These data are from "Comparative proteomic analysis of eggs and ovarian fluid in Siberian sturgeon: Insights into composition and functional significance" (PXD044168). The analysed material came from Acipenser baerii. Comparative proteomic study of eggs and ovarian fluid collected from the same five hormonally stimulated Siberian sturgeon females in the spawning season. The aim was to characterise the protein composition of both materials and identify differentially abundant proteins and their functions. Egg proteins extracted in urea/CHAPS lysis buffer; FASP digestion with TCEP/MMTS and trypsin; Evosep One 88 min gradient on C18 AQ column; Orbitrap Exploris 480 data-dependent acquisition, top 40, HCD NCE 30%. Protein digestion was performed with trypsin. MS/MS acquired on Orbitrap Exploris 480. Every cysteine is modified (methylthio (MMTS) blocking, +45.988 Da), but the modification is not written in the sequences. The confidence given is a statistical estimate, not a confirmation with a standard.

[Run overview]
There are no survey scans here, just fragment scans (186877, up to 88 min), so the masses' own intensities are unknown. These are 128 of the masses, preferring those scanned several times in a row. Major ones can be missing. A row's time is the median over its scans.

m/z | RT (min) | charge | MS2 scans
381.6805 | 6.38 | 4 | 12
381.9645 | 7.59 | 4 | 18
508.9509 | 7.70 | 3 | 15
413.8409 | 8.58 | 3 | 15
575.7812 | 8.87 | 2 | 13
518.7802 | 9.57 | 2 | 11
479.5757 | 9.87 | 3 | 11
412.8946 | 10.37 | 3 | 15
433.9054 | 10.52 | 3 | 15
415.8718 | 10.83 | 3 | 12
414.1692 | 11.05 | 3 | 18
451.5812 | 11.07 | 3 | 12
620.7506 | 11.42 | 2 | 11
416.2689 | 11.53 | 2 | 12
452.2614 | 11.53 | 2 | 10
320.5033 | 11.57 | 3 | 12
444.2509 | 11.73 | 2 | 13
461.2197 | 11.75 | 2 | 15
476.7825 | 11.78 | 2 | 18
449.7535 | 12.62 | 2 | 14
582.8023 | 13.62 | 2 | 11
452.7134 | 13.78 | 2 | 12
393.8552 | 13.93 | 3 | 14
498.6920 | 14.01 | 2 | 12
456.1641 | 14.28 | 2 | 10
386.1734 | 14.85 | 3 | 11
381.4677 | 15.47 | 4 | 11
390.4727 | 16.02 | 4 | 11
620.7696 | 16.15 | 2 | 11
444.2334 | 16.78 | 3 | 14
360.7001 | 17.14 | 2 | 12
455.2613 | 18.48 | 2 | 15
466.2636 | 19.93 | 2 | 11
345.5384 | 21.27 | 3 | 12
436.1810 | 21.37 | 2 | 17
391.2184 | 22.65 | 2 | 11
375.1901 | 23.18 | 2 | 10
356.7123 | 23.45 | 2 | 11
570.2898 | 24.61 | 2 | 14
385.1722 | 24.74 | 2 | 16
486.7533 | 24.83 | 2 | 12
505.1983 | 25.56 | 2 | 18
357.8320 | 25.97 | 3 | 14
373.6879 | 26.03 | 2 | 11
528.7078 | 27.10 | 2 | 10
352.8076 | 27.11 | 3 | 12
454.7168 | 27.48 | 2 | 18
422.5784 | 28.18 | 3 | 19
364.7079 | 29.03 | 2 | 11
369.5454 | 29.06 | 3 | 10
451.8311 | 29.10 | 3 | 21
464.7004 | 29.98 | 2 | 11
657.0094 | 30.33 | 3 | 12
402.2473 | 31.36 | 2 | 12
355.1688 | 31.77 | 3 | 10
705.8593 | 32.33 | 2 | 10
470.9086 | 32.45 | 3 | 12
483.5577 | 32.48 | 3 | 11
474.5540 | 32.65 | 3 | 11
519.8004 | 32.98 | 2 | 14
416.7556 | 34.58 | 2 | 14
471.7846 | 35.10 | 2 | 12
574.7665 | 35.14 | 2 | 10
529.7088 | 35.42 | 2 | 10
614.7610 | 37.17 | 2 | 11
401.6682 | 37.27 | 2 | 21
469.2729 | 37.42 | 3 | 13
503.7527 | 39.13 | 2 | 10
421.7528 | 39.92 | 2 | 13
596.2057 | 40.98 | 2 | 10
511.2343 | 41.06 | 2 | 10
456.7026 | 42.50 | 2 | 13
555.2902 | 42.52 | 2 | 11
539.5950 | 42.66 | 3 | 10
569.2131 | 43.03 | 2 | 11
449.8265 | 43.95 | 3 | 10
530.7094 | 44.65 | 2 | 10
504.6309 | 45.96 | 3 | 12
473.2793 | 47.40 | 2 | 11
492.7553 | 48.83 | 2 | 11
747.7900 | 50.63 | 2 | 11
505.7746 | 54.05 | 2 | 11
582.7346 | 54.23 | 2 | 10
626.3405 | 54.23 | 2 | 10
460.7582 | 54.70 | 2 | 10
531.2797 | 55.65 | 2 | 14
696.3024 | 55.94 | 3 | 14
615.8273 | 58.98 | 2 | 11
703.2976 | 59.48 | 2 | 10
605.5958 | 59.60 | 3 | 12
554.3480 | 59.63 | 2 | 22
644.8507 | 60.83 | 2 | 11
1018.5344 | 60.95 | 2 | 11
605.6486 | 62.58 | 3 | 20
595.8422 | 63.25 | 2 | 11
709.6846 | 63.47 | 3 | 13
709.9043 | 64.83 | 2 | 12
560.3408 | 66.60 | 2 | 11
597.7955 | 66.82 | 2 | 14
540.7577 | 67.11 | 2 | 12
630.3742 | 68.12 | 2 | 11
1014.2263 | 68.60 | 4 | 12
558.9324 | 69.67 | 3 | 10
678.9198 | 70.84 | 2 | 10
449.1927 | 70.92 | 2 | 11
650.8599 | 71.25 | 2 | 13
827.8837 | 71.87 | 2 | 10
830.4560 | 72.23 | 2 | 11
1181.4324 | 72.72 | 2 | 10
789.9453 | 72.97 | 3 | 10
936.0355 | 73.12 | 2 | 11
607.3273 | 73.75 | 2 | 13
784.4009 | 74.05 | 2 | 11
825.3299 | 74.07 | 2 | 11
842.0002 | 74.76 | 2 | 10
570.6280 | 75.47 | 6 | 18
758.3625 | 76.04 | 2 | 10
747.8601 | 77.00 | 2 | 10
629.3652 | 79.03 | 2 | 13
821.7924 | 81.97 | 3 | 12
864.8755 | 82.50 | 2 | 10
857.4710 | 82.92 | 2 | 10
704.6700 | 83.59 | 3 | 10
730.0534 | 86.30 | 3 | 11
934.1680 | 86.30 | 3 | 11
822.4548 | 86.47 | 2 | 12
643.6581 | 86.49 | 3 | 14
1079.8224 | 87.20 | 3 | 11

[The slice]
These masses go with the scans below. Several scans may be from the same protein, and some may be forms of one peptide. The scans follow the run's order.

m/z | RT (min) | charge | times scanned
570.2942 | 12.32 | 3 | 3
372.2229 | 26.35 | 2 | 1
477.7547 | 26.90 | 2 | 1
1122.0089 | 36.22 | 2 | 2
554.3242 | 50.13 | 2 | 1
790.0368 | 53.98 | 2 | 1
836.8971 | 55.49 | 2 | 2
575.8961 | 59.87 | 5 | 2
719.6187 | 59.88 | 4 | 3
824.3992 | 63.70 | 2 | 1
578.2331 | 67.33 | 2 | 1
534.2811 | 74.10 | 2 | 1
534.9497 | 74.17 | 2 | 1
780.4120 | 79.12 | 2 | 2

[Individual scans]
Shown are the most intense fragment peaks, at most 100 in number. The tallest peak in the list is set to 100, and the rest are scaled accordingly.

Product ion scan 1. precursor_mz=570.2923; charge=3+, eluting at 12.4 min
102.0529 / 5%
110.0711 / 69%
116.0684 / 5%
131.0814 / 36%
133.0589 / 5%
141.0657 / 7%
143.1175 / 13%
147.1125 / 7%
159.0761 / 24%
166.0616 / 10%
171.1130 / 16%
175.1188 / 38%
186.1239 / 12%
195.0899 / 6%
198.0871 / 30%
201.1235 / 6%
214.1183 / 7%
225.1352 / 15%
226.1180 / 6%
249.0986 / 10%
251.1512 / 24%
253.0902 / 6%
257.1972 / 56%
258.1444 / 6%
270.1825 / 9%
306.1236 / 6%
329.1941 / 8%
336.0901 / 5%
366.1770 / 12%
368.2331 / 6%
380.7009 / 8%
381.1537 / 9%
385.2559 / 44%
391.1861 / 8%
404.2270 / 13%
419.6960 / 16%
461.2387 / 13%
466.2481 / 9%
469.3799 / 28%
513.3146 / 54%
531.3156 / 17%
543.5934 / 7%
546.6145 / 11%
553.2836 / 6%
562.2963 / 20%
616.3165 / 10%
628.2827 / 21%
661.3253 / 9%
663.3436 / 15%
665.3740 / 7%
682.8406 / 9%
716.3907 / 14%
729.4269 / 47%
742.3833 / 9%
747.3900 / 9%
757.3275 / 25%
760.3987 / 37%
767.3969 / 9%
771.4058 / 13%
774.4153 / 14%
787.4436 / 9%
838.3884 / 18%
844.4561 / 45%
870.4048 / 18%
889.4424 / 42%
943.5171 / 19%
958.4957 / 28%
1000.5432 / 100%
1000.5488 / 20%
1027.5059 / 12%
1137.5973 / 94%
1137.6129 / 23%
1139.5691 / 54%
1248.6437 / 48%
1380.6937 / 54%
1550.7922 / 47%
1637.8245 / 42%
Ions assigned:
175.1188	y1 +R
385.2559	y3 +PL
729.4269	y6 +SEK
844.4561	y7 +D
943.5171	y8 +V
1000.5432	y9 +G
1137.5973	y10 +H
1380.6937	y12 +DQ
747.3900	y13^2 +L
1550.7922	y14 +G
1637.8245	y15 +S
546.6145	y15^3
159.0761	b2 +AS
368.2331	y3-NH3
1248.6437	y11-NH3
141.0657	b2-H2O
198.0871	b3-H2O
131.0814	a2
143.1175	int(GL-CO)
171.1130	int(GL)
258.1444	int(EK)
381.1537	int(DQH)
110.0711	immonium H
ID: ASGLDQHGVDSEKPLR
ID confidence: 0.99

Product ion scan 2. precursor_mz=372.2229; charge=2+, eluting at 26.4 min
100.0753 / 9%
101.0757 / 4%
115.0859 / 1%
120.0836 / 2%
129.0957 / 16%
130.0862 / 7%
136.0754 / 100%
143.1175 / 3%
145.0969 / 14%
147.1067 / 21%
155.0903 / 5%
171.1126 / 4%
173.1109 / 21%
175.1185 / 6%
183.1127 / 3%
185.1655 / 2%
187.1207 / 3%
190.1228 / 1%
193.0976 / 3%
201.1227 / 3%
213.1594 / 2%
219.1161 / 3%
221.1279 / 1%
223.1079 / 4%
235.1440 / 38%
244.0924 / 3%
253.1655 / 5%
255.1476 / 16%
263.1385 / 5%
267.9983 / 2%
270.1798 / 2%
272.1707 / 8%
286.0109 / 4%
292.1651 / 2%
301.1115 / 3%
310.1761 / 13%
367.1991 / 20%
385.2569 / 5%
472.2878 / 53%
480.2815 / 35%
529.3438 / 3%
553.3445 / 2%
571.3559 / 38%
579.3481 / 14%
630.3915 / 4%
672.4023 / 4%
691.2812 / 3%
Ions assigned: none made
ID: unidentified

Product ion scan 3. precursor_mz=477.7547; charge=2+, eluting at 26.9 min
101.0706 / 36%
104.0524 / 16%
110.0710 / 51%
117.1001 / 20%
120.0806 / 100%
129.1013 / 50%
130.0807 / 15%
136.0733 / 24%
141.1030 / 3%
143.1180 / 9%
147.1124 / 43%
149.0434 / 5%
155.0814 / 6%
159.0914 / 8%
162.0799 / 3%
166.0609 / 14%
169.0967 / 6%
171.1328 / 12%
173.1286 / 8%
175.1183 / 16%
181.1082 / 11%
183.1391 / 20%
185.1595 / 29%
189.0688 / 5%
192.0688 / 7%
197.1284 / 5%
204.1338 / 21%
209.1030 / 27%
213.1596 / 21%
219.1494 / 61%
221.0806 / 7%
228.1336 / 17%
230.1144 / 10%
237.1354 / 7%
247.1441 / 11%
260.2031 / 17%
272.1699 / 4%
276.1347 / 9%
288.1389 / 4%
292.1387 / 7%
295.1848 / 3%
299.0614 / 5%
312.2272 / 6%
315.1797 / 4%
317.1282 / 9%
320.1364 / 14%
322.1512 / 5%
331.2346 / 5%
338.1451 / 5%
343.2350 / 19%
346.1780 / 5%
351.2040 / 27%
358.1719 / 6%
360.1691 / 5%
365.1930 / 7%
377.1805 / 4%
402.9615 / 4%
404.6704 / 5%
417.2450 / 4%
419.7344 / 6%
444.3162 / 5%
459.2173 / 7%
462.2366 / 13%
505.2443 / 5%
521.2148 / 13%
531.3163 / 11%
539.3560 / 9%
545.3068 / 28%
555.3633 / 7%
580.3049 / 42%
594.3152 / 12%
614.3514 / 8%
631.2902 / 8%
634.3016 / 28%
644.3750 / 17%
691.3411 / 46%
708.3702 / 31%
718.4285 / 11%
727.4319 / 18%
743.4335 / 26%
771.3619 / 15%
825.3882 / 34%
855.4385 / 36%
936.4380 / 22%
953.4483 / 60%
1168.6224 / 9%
Ions assigned:
147.1124	y1 +K
204.1338	y2 +G
351.2040	y3 +F
580.3049	y5 +TQ
708.3702	y6 +Q
855.4385	y7 +F
247.1441	b2 +VF
129.1013	y1-H2O
462.2366	y4-NH3
691.3411	y6-NH3
346.1780	y6-NH3^2
358.1719	b3-NH3
459.2173	b4-NH3
219.1494	a2
377.1805	int(FQT)
505.2443	int(FQTQ)
101.0706	immonium Q
120.0806	immonium F
ID: VFQTQFGK
ID confidence: 0.99

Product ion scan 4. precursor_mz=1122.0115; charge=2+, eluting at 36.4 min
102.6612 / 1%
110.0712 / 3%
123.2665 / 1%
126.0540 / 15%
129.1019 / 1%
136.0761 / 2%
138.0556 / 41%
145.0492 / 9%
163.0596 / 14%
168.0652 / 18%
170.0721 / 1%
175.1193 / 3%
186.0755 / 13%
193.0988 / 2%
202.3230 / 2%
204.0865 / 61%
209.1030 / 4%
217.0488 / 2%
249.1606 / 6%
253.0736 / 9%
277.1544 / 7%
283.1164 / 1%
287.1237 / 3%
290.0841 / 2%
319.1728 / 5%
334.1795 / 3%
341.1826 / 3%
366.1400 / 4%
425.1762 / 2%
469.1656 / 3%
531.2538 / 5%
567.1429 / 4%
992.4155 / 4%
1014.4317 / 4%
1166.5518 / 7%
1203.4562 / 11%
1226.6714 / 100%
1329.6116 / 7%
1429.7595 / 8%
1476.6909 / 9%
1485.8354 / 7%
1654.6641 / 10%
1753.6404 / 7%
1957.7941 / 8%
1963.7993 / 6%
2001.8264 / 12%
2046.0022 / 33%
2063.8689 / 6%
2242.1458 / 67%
Ions assigned:
175.1193	y1 +R
319.1728	y3 +GS
531.2538	y5 +PD
1166.5518	y12
1329.6116	y13 +Y
1476.6909	y14 +F
209.1030	b2 +AH
425.1762	b4 +TD
110.0712	immonium H
136.0761	immonium Y
ID: AHTDFGHFYGSSYVAAPDGSR at M+1
ID confidence: 0.80
Could also be: another sequence or form, 0.20

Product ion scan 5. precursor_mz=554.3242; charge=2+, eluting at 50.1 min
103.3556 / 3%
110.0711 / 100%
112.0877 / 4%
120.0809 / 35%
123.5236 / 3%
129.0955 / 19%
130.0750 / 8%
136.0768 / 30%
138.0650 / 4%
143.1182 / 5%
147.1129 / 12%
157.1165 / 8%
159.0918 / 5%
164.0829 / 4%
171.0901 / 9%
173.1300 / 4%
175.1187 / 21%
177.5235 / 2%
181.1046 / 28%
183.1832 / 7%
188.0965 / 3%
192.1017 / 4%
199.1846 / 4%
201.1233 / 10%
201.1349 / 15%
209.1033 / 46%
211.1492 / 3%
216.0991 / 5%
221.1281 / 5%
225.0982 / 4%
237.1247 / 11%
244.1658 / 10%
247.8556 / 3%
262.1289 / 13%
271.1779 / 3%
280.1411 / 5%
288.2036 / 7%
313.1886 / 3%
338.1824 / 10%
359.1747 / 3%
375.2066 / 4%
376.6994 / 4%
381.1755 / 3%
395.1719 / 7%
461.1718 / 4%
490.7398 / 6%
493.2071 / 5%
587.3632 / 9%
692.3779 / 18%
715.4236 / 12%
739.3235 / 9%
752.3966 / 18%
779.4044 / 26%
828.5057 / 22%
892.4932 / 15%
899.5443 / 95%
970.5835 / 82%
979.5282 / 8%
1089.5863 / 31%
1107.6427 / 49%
Ions assigned:
175.1187	y1 +R
288.2036	y2 +I
587.3632	y4 +WL
715.4236	y5 +Q
828.5057	y6 +L
899.5443	y7 +A
970.5835	y8 +A
209.1033	b2 +HA
280.1411	b3 +A
271.1779	y2-NH3
262.1289	b3-H2O
1107.6427	p
313.1886	int(ALQ)
110.0711	immonium H
112.0877	immonium R-NH3
159.0918	immonium W
ID: HAALQWLIR
ID confidence: 0.99

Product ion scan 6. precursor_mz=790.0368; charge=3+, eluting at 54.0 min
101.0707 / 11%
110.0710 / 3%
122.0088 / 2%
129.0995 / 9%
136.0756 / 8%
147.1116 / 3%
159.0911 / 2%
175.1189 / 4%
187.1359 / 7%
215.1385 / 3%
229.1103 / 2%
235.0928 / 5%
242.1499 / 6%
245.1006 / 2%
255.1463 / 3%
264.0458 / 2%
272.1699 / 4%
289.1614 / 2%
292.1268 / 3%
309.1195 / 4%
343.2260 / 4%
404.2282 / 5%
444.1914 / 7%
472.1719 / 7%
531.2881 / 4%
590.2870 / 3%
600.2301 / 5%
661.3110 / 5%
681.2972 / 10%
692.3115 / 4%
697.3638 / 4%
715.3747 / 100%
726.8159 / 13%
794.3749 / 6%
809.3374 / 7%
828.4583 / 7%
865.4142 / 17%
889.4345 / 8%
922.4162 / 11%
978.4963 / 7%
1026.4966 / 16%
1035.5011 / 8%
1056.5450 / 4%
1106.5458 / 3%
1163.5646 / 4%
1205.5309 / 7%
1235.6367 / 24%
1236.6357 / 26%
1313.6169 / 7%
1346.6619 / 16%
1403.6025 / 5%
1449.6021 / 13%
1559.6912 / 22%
Ions assigned:
175.1189	y1 +R
272.1699	y2 +P
531.2881	y5 +SAT
715.3747	y7 +PS
828.4583	y8 +L
1056.5450	y10 +NN
1205.5309	y11 +C
809.3374	b7
922.4162	b8 +I
1035.5011	b9 +L
1163.5646	b10 +Q
697.3638	y7-H2O
255.1463	b3-H2O
101.0707	immonium Q
136.0756	immonium Y
ID: GKSEYEDILQCNNLPSSATPR
ID confidence: 0.99

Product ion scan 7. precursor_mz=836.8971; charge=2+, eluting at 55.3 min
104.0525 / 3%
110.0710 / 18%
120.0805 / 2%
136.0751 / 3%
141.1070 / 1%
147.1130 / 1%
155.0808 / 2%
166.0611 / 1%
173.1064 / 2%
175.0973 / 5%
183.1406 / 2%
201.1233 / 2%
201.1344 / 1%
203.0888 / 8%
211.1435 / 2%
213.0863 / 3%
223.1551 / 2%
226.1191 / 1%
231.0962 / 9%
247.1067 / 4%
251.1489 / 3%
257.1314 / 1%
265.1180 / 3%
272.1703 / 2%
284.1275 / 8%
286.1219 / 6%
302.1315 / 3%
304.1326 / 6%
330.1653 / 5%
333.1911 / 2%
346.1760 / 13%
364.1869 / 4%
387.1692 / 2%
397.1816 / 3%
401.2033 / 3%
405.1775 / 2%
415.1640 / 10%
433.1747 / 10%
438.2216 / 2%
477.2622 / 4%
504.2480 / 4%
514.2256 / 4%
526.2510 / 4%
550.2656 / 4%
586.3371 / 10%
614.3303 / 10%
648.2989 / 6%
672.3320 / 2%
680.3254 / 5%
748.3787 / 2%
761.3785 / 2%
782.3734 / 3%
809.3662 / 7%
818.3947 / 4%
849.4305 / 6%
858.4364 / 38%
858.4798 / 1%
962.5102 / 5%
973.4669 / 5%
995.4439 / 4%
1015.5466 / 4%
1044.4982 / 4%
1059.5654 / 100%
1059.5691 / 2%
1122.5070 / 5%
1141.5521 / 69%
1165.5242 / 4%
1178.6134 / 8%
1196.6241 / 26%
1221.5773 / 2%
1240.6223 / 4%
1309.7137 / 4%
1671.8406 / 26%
Ions assigned:
147.1130	y1 +K
333.1911	y2 +W
648.2989	y5 +GEE
761.3785	y6 +L
858.4364	y7 +P
973.4669	y8 +D
1044.4982	y9 +A
1141.5521	y10 +P
1240.6223	y11 +V
304.1326	b3 +MAT
433.1747	b4 +E
286.1219	b3-H2O
415.1640	b4-H2O
405.1775	a4
330.1653	int(TEV)
401.2033	int(ATEV)
526.2510	int(PLGEE)
104.0525	immonium M
ID: MATEVPADPLGEEWK
ID confidence: 0.99

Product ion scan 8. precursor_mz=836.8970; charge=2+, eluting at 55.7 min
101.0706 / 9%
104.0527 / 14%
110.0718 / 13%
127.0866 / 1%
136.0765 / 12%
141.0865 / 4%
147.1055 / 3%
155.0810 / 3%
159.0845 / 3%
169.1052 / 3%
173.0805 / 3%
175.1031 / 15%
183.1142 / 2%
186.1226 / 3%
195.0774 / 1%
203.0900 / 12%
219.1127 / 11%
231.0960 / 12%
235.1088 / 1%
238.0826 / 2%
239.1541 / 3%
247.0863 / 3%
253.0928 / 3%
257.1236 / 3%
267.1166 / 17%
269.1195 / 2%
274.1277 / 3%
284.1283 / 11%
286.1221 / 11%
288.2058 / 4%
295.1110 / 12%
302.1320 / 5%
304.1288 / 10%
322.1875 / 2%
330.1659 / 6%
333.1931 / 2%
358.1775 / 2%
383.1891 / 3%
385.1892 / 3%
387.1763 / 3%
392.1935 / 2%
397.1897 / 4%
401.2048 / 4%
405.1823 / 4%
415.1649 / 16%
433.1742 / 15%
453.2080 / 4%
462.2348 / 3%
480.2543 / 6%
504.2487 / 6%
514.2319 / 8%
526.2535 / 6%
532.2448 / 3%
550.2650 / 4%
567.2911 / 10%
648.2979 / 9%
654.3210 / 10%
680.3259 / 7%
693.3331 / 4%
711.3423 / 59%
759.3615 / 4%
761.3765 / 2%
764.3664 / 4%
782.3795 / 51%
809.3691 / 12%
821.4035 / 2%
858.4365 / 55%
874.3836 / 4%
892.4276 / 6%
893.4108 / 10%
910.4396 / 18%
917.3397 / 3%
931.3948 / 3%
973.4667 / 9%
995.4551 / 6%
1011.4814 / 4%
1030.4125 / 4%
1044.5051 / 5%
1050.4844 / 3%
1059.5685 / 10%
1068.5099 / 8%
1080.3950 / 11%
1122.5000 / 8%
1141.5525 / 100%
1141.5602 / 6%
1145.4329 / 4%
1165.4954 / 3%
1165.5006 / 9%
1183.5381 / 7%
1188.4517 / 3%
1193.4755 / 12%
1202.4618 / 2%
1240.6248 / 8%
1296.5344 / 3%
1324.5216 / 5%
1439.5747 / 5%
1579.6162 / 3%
The same precursor as scan 7 and at about the same time. The peaks in common include that scan's y2, y5, y6, y7, y8, y9, y10 and y11.
Ions assigned:
333.1931	y2 +WK
462.2348	y3 +E
648.2979	y5 +GE
761.3765	y6 +L
858.4365	y7 +P
973.4667	y8 +D
1044.5051	y9 +A
1141.5525	y10 +P
1240.6248	y11 +V
304.1288	b3 +MAT
433.1742	b4 +E
532.2448	b5 +V
286.1221	b3-H2O
415.1649	b4-H2O
514.2319	b5-H2O
405.1823	a4
504.2487	a5
330.1659	int(TEV)
401.2048	int(ATEV)
526.2535	int(PLGEE)
104.0527	immonium M
ID: MATEVPADPLGEEWK
ID confidence: 0.99

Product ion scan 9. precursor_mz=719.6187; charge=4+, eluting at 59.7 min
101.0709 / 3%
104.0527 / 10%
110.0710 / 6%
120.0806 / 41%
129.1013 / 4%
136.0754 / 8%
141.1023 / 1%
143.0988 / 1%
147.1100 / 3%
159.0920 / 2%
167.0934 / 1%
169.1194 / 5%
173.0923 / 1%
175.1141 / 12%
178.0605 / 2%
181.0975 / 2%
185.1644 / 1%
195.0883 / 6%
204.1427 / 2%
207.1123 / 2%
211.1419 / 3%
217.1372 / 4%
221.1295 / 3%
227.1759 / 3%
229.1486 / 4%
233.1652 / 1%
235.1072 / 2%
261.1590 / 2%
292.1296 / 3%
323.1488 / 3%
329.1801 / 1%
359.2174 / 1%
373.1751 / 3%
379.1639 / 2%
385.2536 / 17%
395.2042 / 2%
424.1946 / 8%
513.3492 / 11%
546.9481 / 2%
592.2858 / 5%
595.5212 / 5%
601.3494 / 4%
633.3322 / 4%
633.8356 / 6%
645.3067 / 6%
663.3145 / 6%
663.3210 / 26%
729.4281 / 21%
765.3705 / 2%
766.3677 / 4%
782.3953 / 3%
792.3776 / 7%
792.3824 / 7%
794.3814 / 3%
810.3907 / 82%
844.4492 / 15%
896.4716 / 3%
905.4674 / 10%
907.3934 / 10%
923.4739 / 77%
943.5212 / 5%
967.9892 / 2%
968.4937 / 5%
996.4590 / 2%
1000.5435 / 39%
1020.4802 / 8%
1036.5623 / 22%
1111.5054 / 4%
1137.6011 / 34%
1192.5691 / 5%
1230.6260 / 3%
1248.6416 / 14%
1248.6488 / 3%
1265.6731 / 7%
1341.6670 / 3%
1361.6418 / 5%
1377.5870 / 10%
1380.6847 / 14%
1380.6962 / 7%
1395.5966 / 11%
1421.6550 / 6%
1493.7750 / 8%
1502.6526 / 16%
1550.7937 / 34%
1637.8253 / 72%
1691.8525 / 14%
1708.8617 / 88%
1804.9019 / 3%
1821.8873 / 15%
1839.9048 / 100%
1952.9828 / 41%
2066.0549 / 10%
Compared with scan 1, the neutral mass is about 1166.59 Da heavier. Recurring here: that scan's y6, y7, y8, y9, y10, y12, y14 and y15.
Ions assigned:
385.2536	y3 +PLR
513.3492	y4 +K
729.4281	y6 +SE
844.4492	y7 +D
943.5212	y8 +V
1000.5435	y9 +G
1137.6011	y10 +H
1265.6731	y11 +Q
633.3322	y11^2
1380.6847	y12 +D
1493.7750	y13 +L
1550.7937	y14 +G
1637.8253	y15 +S
1708.8617	y16 +A
1839.9048	y17 +M
1952.9828	y18 +L
2066.0549	y19 +L
195.0883	b2 +GH
323.1488	b3 +Q
424.1946	b4 +T
592.2858	b6 +PA
663.3210	b7 +A
810.3907	b8 +F
923.4739	b9 +L
1036.5623	b10 +L
1248.6416	y11-NH3
1691.8525	y16-NH3
1821.8873	y17-H2O
967.9892	y18-H2O^2
968.4937	y18-NH3^2
645.3067	b7-H2O
792.3776	b8-H2O
905.4674	b9-H2O
167.0934	a2
782.3953	a8
227.1759	int(LL)
233.1652	int(FL-CO)
261.1590	int(FL)
329.1801	int(ASGL)
373.1751	int(SGLD)
101.0709	immonium Q
104.0527	immonium M
110.0710	immonium H
120.0806	immonium F
ID: GHQTPAAFLLMASGLDQHGVDSEKPLR
ID confidence: 0.98

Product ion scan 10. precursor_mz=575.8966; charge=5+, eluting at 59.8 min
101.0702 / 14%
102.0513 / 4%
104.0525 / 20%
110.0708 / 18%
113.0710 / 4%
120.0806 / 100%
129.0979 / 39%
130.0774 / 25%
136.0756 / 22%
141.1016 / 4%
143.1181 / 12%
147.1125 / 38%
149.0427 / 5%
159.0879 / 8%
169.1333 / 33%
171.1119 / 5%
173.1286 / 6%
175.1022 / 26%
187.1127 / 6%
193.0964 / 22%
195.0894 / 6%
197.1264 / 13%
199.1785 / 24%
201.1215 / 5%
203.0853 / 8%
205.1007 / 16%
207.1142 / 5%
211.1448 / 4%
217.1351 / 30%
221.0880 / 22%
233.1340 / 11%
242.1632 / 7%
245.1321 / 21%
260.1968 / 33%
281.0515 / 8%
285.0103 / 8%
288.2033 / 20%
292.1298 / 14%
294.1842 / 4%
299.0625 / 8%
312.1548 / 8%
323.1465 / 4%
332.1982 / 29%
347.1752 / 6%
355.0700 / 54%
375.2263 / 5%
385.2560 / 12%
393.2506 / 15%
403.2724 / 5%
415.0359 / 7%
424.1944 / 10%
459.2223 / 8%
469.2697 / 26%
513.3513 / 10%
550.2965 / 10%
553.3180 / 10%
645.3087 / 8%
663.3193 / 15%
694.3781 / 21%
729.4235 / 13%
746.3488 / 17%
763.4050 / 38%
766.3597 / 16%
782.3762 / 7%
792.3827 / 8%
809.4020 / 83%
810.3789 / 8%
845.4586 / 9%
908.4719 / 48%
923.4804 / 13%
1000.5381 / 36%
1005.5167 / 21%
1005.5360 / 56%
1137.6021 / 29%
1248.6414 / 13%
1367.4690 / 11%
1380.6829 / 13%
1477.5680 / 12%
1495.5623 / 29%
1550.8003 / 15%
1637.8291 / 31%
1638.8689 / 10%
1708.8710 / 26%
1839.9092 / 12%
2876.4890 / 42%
Same neutral mass as scan 9, at another charge and at about the same time. Recurring here: scan 9's y6, y9, y10, y12, y14, y15, y16 and y17.
Ions assigned:
288.2033	y2 +LR
385.2560	y3 +P
513.3513	y4 +K
729.4235	y6 +SE
1000.5381	y9 +GVD
1137.6021	y10 +H
1380.6829	y12 +DQ
1550.8003	y14 +GL
1637.8291	y15 +S
1708.8710	y16 +A
1839.9092	y17 +M
195.0894	b2 +GH
323.1465	b3 +Q
424.1944	b4 +T
663.3193	b7 +PAA
810.3789	b8 +F
923.4804	b9 +L
1248.6414	y11-NH3
645.3087	b7-H2O
792.3827	b8-H2O
332.1982	int(AFL)
101.0702	immonium Q
104.0525	immonium M
110.0708	immonium H
120.0806	immonium F
ID: GHQTPAAFLLMASGLDQHGVDSEKPLR
ID confidence: 0.99

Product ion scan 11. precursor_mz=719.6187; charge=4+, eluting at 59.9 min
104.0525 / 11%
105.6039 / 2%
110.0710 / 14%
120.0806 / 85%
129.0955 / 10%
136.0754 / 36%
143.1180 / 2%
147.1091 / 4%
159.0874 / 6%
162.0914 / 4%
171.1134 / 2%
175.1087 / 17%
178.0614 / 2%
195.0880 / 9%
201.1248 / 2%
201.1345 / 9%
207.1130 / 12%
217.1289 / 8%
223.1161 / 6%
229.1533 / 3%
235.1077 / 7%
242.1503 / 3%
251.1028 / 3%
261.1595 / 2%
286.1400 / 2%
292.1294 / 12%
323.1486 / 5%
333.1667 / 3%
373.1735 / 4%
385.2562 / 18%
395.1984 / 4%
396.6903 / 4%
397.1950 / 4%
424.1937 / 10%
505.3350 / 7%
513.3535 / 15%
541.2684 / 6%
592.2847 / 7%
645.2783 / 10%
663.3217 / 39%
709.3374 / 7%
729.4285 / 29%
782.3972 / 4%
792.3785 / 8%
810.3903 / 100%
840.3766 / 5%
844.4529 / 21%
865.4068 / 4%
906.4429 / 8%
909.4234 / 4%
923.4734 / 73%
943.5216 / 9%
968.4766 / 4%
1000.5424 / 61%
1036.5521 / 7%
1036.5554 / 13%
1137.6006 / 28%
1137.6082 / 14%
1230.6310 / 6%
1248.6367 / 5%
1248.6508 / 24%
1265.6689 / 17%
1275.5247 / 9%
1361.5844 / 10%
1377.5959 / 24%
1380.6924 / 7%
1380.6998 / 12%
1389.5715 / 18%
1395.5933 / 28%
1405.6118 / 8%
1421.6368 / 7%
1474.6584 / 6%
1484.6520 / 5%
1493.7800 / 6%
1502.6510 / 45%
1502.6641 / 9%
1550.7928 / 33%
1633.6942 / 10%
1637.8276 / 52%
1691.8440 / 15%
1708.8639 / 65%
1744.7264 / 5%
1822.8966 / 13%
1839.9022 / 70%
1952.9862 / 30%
Same precursor as scan 9 and at about the same time. The peaks in common include that scan's y11, y12, y13, y14, y15, y16, y17 and y18.
Ions assigned:
385.2562	y3 +PLR
513.3535	y4 +K
729.4285	y6 +SE
844.4529	y7 +D
943.5216	y8 +V
1000.5424	y9 +G
1137.6006	y10 +H
1265.6689	y11 +Q
1380.6924	y12 +D
1493.7800	y13 +L
1550.7928	y14 +G
1637.8276	y15 +S
1708.8639	y16 +A
1839.9022	y17 +M
1952.9862	y18 +L
195.0880	b2 +GH
323.1486	b3 +Q
424.1937	b4 +T
592.2847	b6 +PA
663.3217	b7 +A
810.3903	b8 +F
923.4734	b9 +L
1036.5554	b10 +L
1248.6367	y11-NH3
1691.8440	y16-NH3
968.4766	y18-NH3^2
792.3785	b8-H2O
396.6903	b8-H2O^2
906.4429	b9-NH3
782.3972	a8
143.1180	int(GL-CO)
171.1134	int(GL)
261.1595	int(FL)
286.1400	int(GLD)
373.1735	int(SGLD)
104.0525	immonium M
110.0710	immonium H
120.0806	immonium F
397.1950	b8-H2O^2 isotope
ID: GHQTPAAFLLMASGLDQHGVDSEKPLR
ID confidence: 0.98

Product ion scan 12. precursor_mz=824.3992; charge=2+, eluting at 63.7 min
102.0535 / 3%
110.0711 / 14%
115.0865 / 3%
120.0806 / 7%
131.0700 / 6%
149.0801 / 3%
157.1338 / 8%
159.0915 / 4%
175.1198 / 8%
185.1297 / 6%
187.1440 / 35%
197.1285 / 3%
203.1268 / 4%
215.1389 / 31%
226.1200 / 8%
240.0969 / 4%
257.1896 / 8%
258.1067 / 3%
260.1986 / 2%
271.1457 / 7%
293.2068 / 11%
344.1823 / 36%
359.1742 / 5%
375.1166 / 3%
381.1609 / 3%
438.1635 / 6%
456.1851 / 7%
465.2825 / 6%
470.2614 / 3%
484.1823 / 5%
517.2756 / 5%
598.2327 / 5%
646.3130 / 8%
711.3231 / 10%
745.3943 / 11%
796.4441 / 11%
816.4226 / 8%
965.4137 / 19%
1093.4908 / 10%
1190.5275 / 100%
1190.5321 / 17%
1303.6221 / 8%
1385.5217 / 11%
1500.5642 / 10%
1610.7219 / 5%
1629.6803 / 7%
Ions assigned:
175.1198	y1 +R
517.2756	y5
646.3130	y6 +E
745.3943	y7 +V
816.4226	y8 +A
965.4137	y9 +C
1093.4908	y10 +Q
1190.5275	y11 +P
1303.6221	y12 +L
215.1389	b2 +TI
344.1823	b3 +E
197.1285	b2-H2O
187.1440	a2
226.1200	int(PQ)
375.1166	int(PQC)
ID: TIELPQCAVEAAAER at M+1
ID confidence: 0.99

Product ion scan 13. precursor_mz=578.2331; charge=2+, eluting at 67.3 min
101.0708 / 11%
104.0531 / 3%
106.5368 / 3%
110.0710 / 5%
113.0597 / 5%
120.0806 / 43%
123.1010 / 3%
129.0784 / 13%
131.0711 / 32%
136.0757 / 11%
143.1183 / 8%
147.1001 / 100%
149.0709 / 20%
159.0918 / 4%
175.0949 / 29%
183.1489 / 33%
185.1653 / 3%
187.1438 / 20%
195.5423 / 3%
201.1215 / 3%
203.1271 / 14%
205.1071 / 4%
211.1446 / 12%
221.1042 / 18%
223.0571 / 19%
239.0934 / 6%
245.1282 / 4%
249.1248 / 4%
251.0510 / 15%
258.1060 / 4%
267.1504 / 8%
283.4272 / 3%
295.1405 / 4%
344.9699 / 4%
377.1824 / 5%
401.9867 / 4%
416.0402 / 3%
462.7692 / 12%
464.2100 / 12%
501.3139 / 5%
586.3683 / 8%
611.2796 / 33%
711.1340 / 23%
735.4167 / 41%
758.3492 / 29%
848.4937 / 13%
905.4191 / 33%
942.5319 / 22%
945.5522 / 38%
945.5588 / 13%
Ions assigned:
377.1824	y3 +SDR
464.2100	y4 +S
611.2796	y5 +F
758.3492	y6 +F
905.4191	y7 +F
251.0510	b2 +TC
223.0571	a2
120.0806	immonium F
ID: TCFFFSSDR
ID confidence: 0.99

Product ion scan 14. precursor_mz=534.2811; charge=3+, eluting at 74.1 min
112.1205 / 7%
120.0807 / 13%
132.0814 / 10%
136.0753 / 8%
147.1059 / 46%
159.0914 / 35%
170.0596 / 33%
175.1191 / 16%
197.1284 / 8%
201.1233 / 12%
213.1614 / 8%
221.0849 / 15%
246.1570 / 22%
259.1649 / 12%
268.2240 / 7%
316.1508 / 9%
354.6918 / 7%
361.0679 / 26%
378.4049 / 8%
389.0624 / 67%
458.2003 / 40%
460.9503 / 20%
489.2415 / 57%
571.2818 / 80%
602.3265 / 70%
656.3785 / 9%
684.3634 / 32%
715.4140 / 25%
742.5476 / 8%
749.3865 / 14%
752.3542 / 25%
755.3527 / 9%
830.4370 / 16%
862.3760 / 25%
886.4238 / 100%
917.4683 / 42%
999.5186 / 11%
Ions assigned:
175.1191	y1 +R
246.1570	y2 +A
489.2415	y4 +NE
602.3265	y5 +L
715.4140	y6 +L
830.4370	y7 +D
917.4683	y8 +S
458.2003	b4
571.2818	b5 +L
684.3634	b6 +I
886.4238	b8 +SD
999.5186	b9 +L
201.1233	int(IS)
316.1508	int(ISD)
ID: ARDDLISDLLNEAR
ID confidence: 0.99

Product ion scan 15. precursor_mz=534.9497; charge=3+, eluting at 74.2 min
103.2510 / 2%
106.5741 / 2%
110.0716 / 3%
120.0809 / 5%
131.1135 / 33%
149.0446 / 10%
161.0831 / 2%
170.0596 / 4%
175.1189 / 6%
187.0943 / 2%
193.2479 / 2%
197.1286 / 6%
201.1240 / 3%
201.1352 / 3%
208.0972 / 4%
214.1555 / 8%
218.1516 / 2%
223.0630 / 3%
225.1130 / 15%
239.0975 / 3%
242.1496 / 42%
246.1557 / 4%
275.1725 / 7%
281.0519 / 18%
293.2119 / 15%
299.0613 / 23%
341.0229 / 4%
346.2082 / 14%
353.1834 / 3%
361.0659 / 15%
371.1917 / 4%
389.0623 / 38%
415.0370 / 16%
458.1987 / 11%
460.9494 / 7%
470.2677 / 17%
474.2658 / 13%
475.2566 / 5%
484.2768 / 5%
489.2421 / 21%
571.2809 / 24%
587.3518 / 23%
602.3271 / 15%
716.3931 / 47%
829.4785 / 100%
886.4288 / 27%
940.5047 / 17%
Ions assigned:
175.1189	y1 +R
246.1557	y2 +A
489.2421	y4 +NE
602.3271	y5 +L
458.1987	b4
571.2809	b5 +L
886.4288	b8 +ISD
ID: ARDDLISDLLNEAR at M+2
ID confidence: 0.99

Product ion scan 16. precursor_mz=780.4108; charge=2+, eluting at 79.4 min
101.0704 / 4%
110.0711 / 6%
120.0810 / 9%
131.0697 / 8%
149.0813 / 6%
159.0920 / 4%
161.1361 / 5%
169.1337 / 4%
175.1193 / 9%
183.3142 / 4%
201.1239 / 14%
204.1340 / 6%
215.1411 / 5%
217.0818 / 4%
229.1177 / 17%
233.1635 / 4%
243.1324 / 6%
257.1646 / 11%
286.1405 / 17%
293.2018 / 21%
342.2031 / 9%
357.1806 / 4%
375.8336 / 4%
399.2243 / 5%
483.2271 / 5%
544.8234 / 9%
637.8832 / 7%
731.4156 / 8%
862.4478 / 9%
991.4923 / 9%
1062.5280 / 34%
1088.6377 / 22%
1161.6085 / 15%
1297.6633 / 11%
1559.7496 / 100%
Ions assigned:
175.1193	y1 +R
862.4478	y7
991.4923	y8 +E
1062.5280	y9 +A
286.1405	b3 +DGL
399.2243	b4 +L
ID: DGLLVAEMDLNLTR
ID confidence: 0.99

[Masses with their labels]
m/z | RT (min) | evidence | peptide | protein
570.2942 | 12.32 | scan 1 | ASGLDQHGVDSEKPLR | lap-2
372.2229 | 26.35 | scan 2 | unlabelled | -
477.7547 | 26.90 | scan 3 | VFQTQFGK | Upb1
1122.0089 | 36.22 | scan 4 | AHTDFGHFYGSSYVAAPDGSR at M+1 (uncertain) | Upb1, if the peptide is right
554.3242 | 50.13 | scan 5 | HAALQWLIR | Xaa-Pro aminopeptidase 1 (A0A444TW11)
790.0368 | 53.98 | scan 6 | GKSEYEDILQCNNLPSSATPR | lap-2
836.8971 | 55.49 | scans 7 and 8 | MATEVPADPLGEEWK | 40S ribosomal protein S6 (A0A662YKH1)
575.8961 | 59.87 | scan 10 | GHQTPAAFLLMASGLDQHGVDSEKPLR | lap-2
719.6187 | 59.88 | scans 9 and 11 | GHQTPAAFLLMASGLDQHGVDSEKPLR | lap-2
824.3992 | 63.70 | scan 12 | TIELPQCAVEAAAER at M+1 | Upb1
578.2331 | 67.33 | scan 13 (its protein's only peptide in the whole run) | TCFFFSSDR | Clec4e (rests on one peptide)
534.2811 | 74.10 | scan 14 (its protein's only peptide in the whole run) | ARDDLISDLLNEAR | V-type proton ATPase subunit E 1 (A0A662YWH9) (rests on one peptide)
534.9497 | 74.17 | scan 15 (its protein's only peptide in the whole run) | ARDDLISDLLNEAR at M+2 | V-type proton ATPase subunit E 1 (A0A662YWH9) (rests on one peptide)
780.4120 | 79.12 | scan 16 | DGLLVAEMDLNLTR | Upb1

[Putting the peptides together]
- Scans 1, 6, 9, 10 and 11: 3 peptides of Aminopeptidase W07G4.4 (lap-2, A0AAD8CPG9, Acipenser oxyrinchus). These scans cover residues 434-481 of its 515 residues.
- Scans 3, 12 and 16: 3 peptides of Beta-ureidopropionase (Upb1, A0AAD8D0J9, Acipenser oxyrinchus). These scans cover residues 36-50, 220-227 and 335-348 of its 384 residues. Scan 4 may belong here too.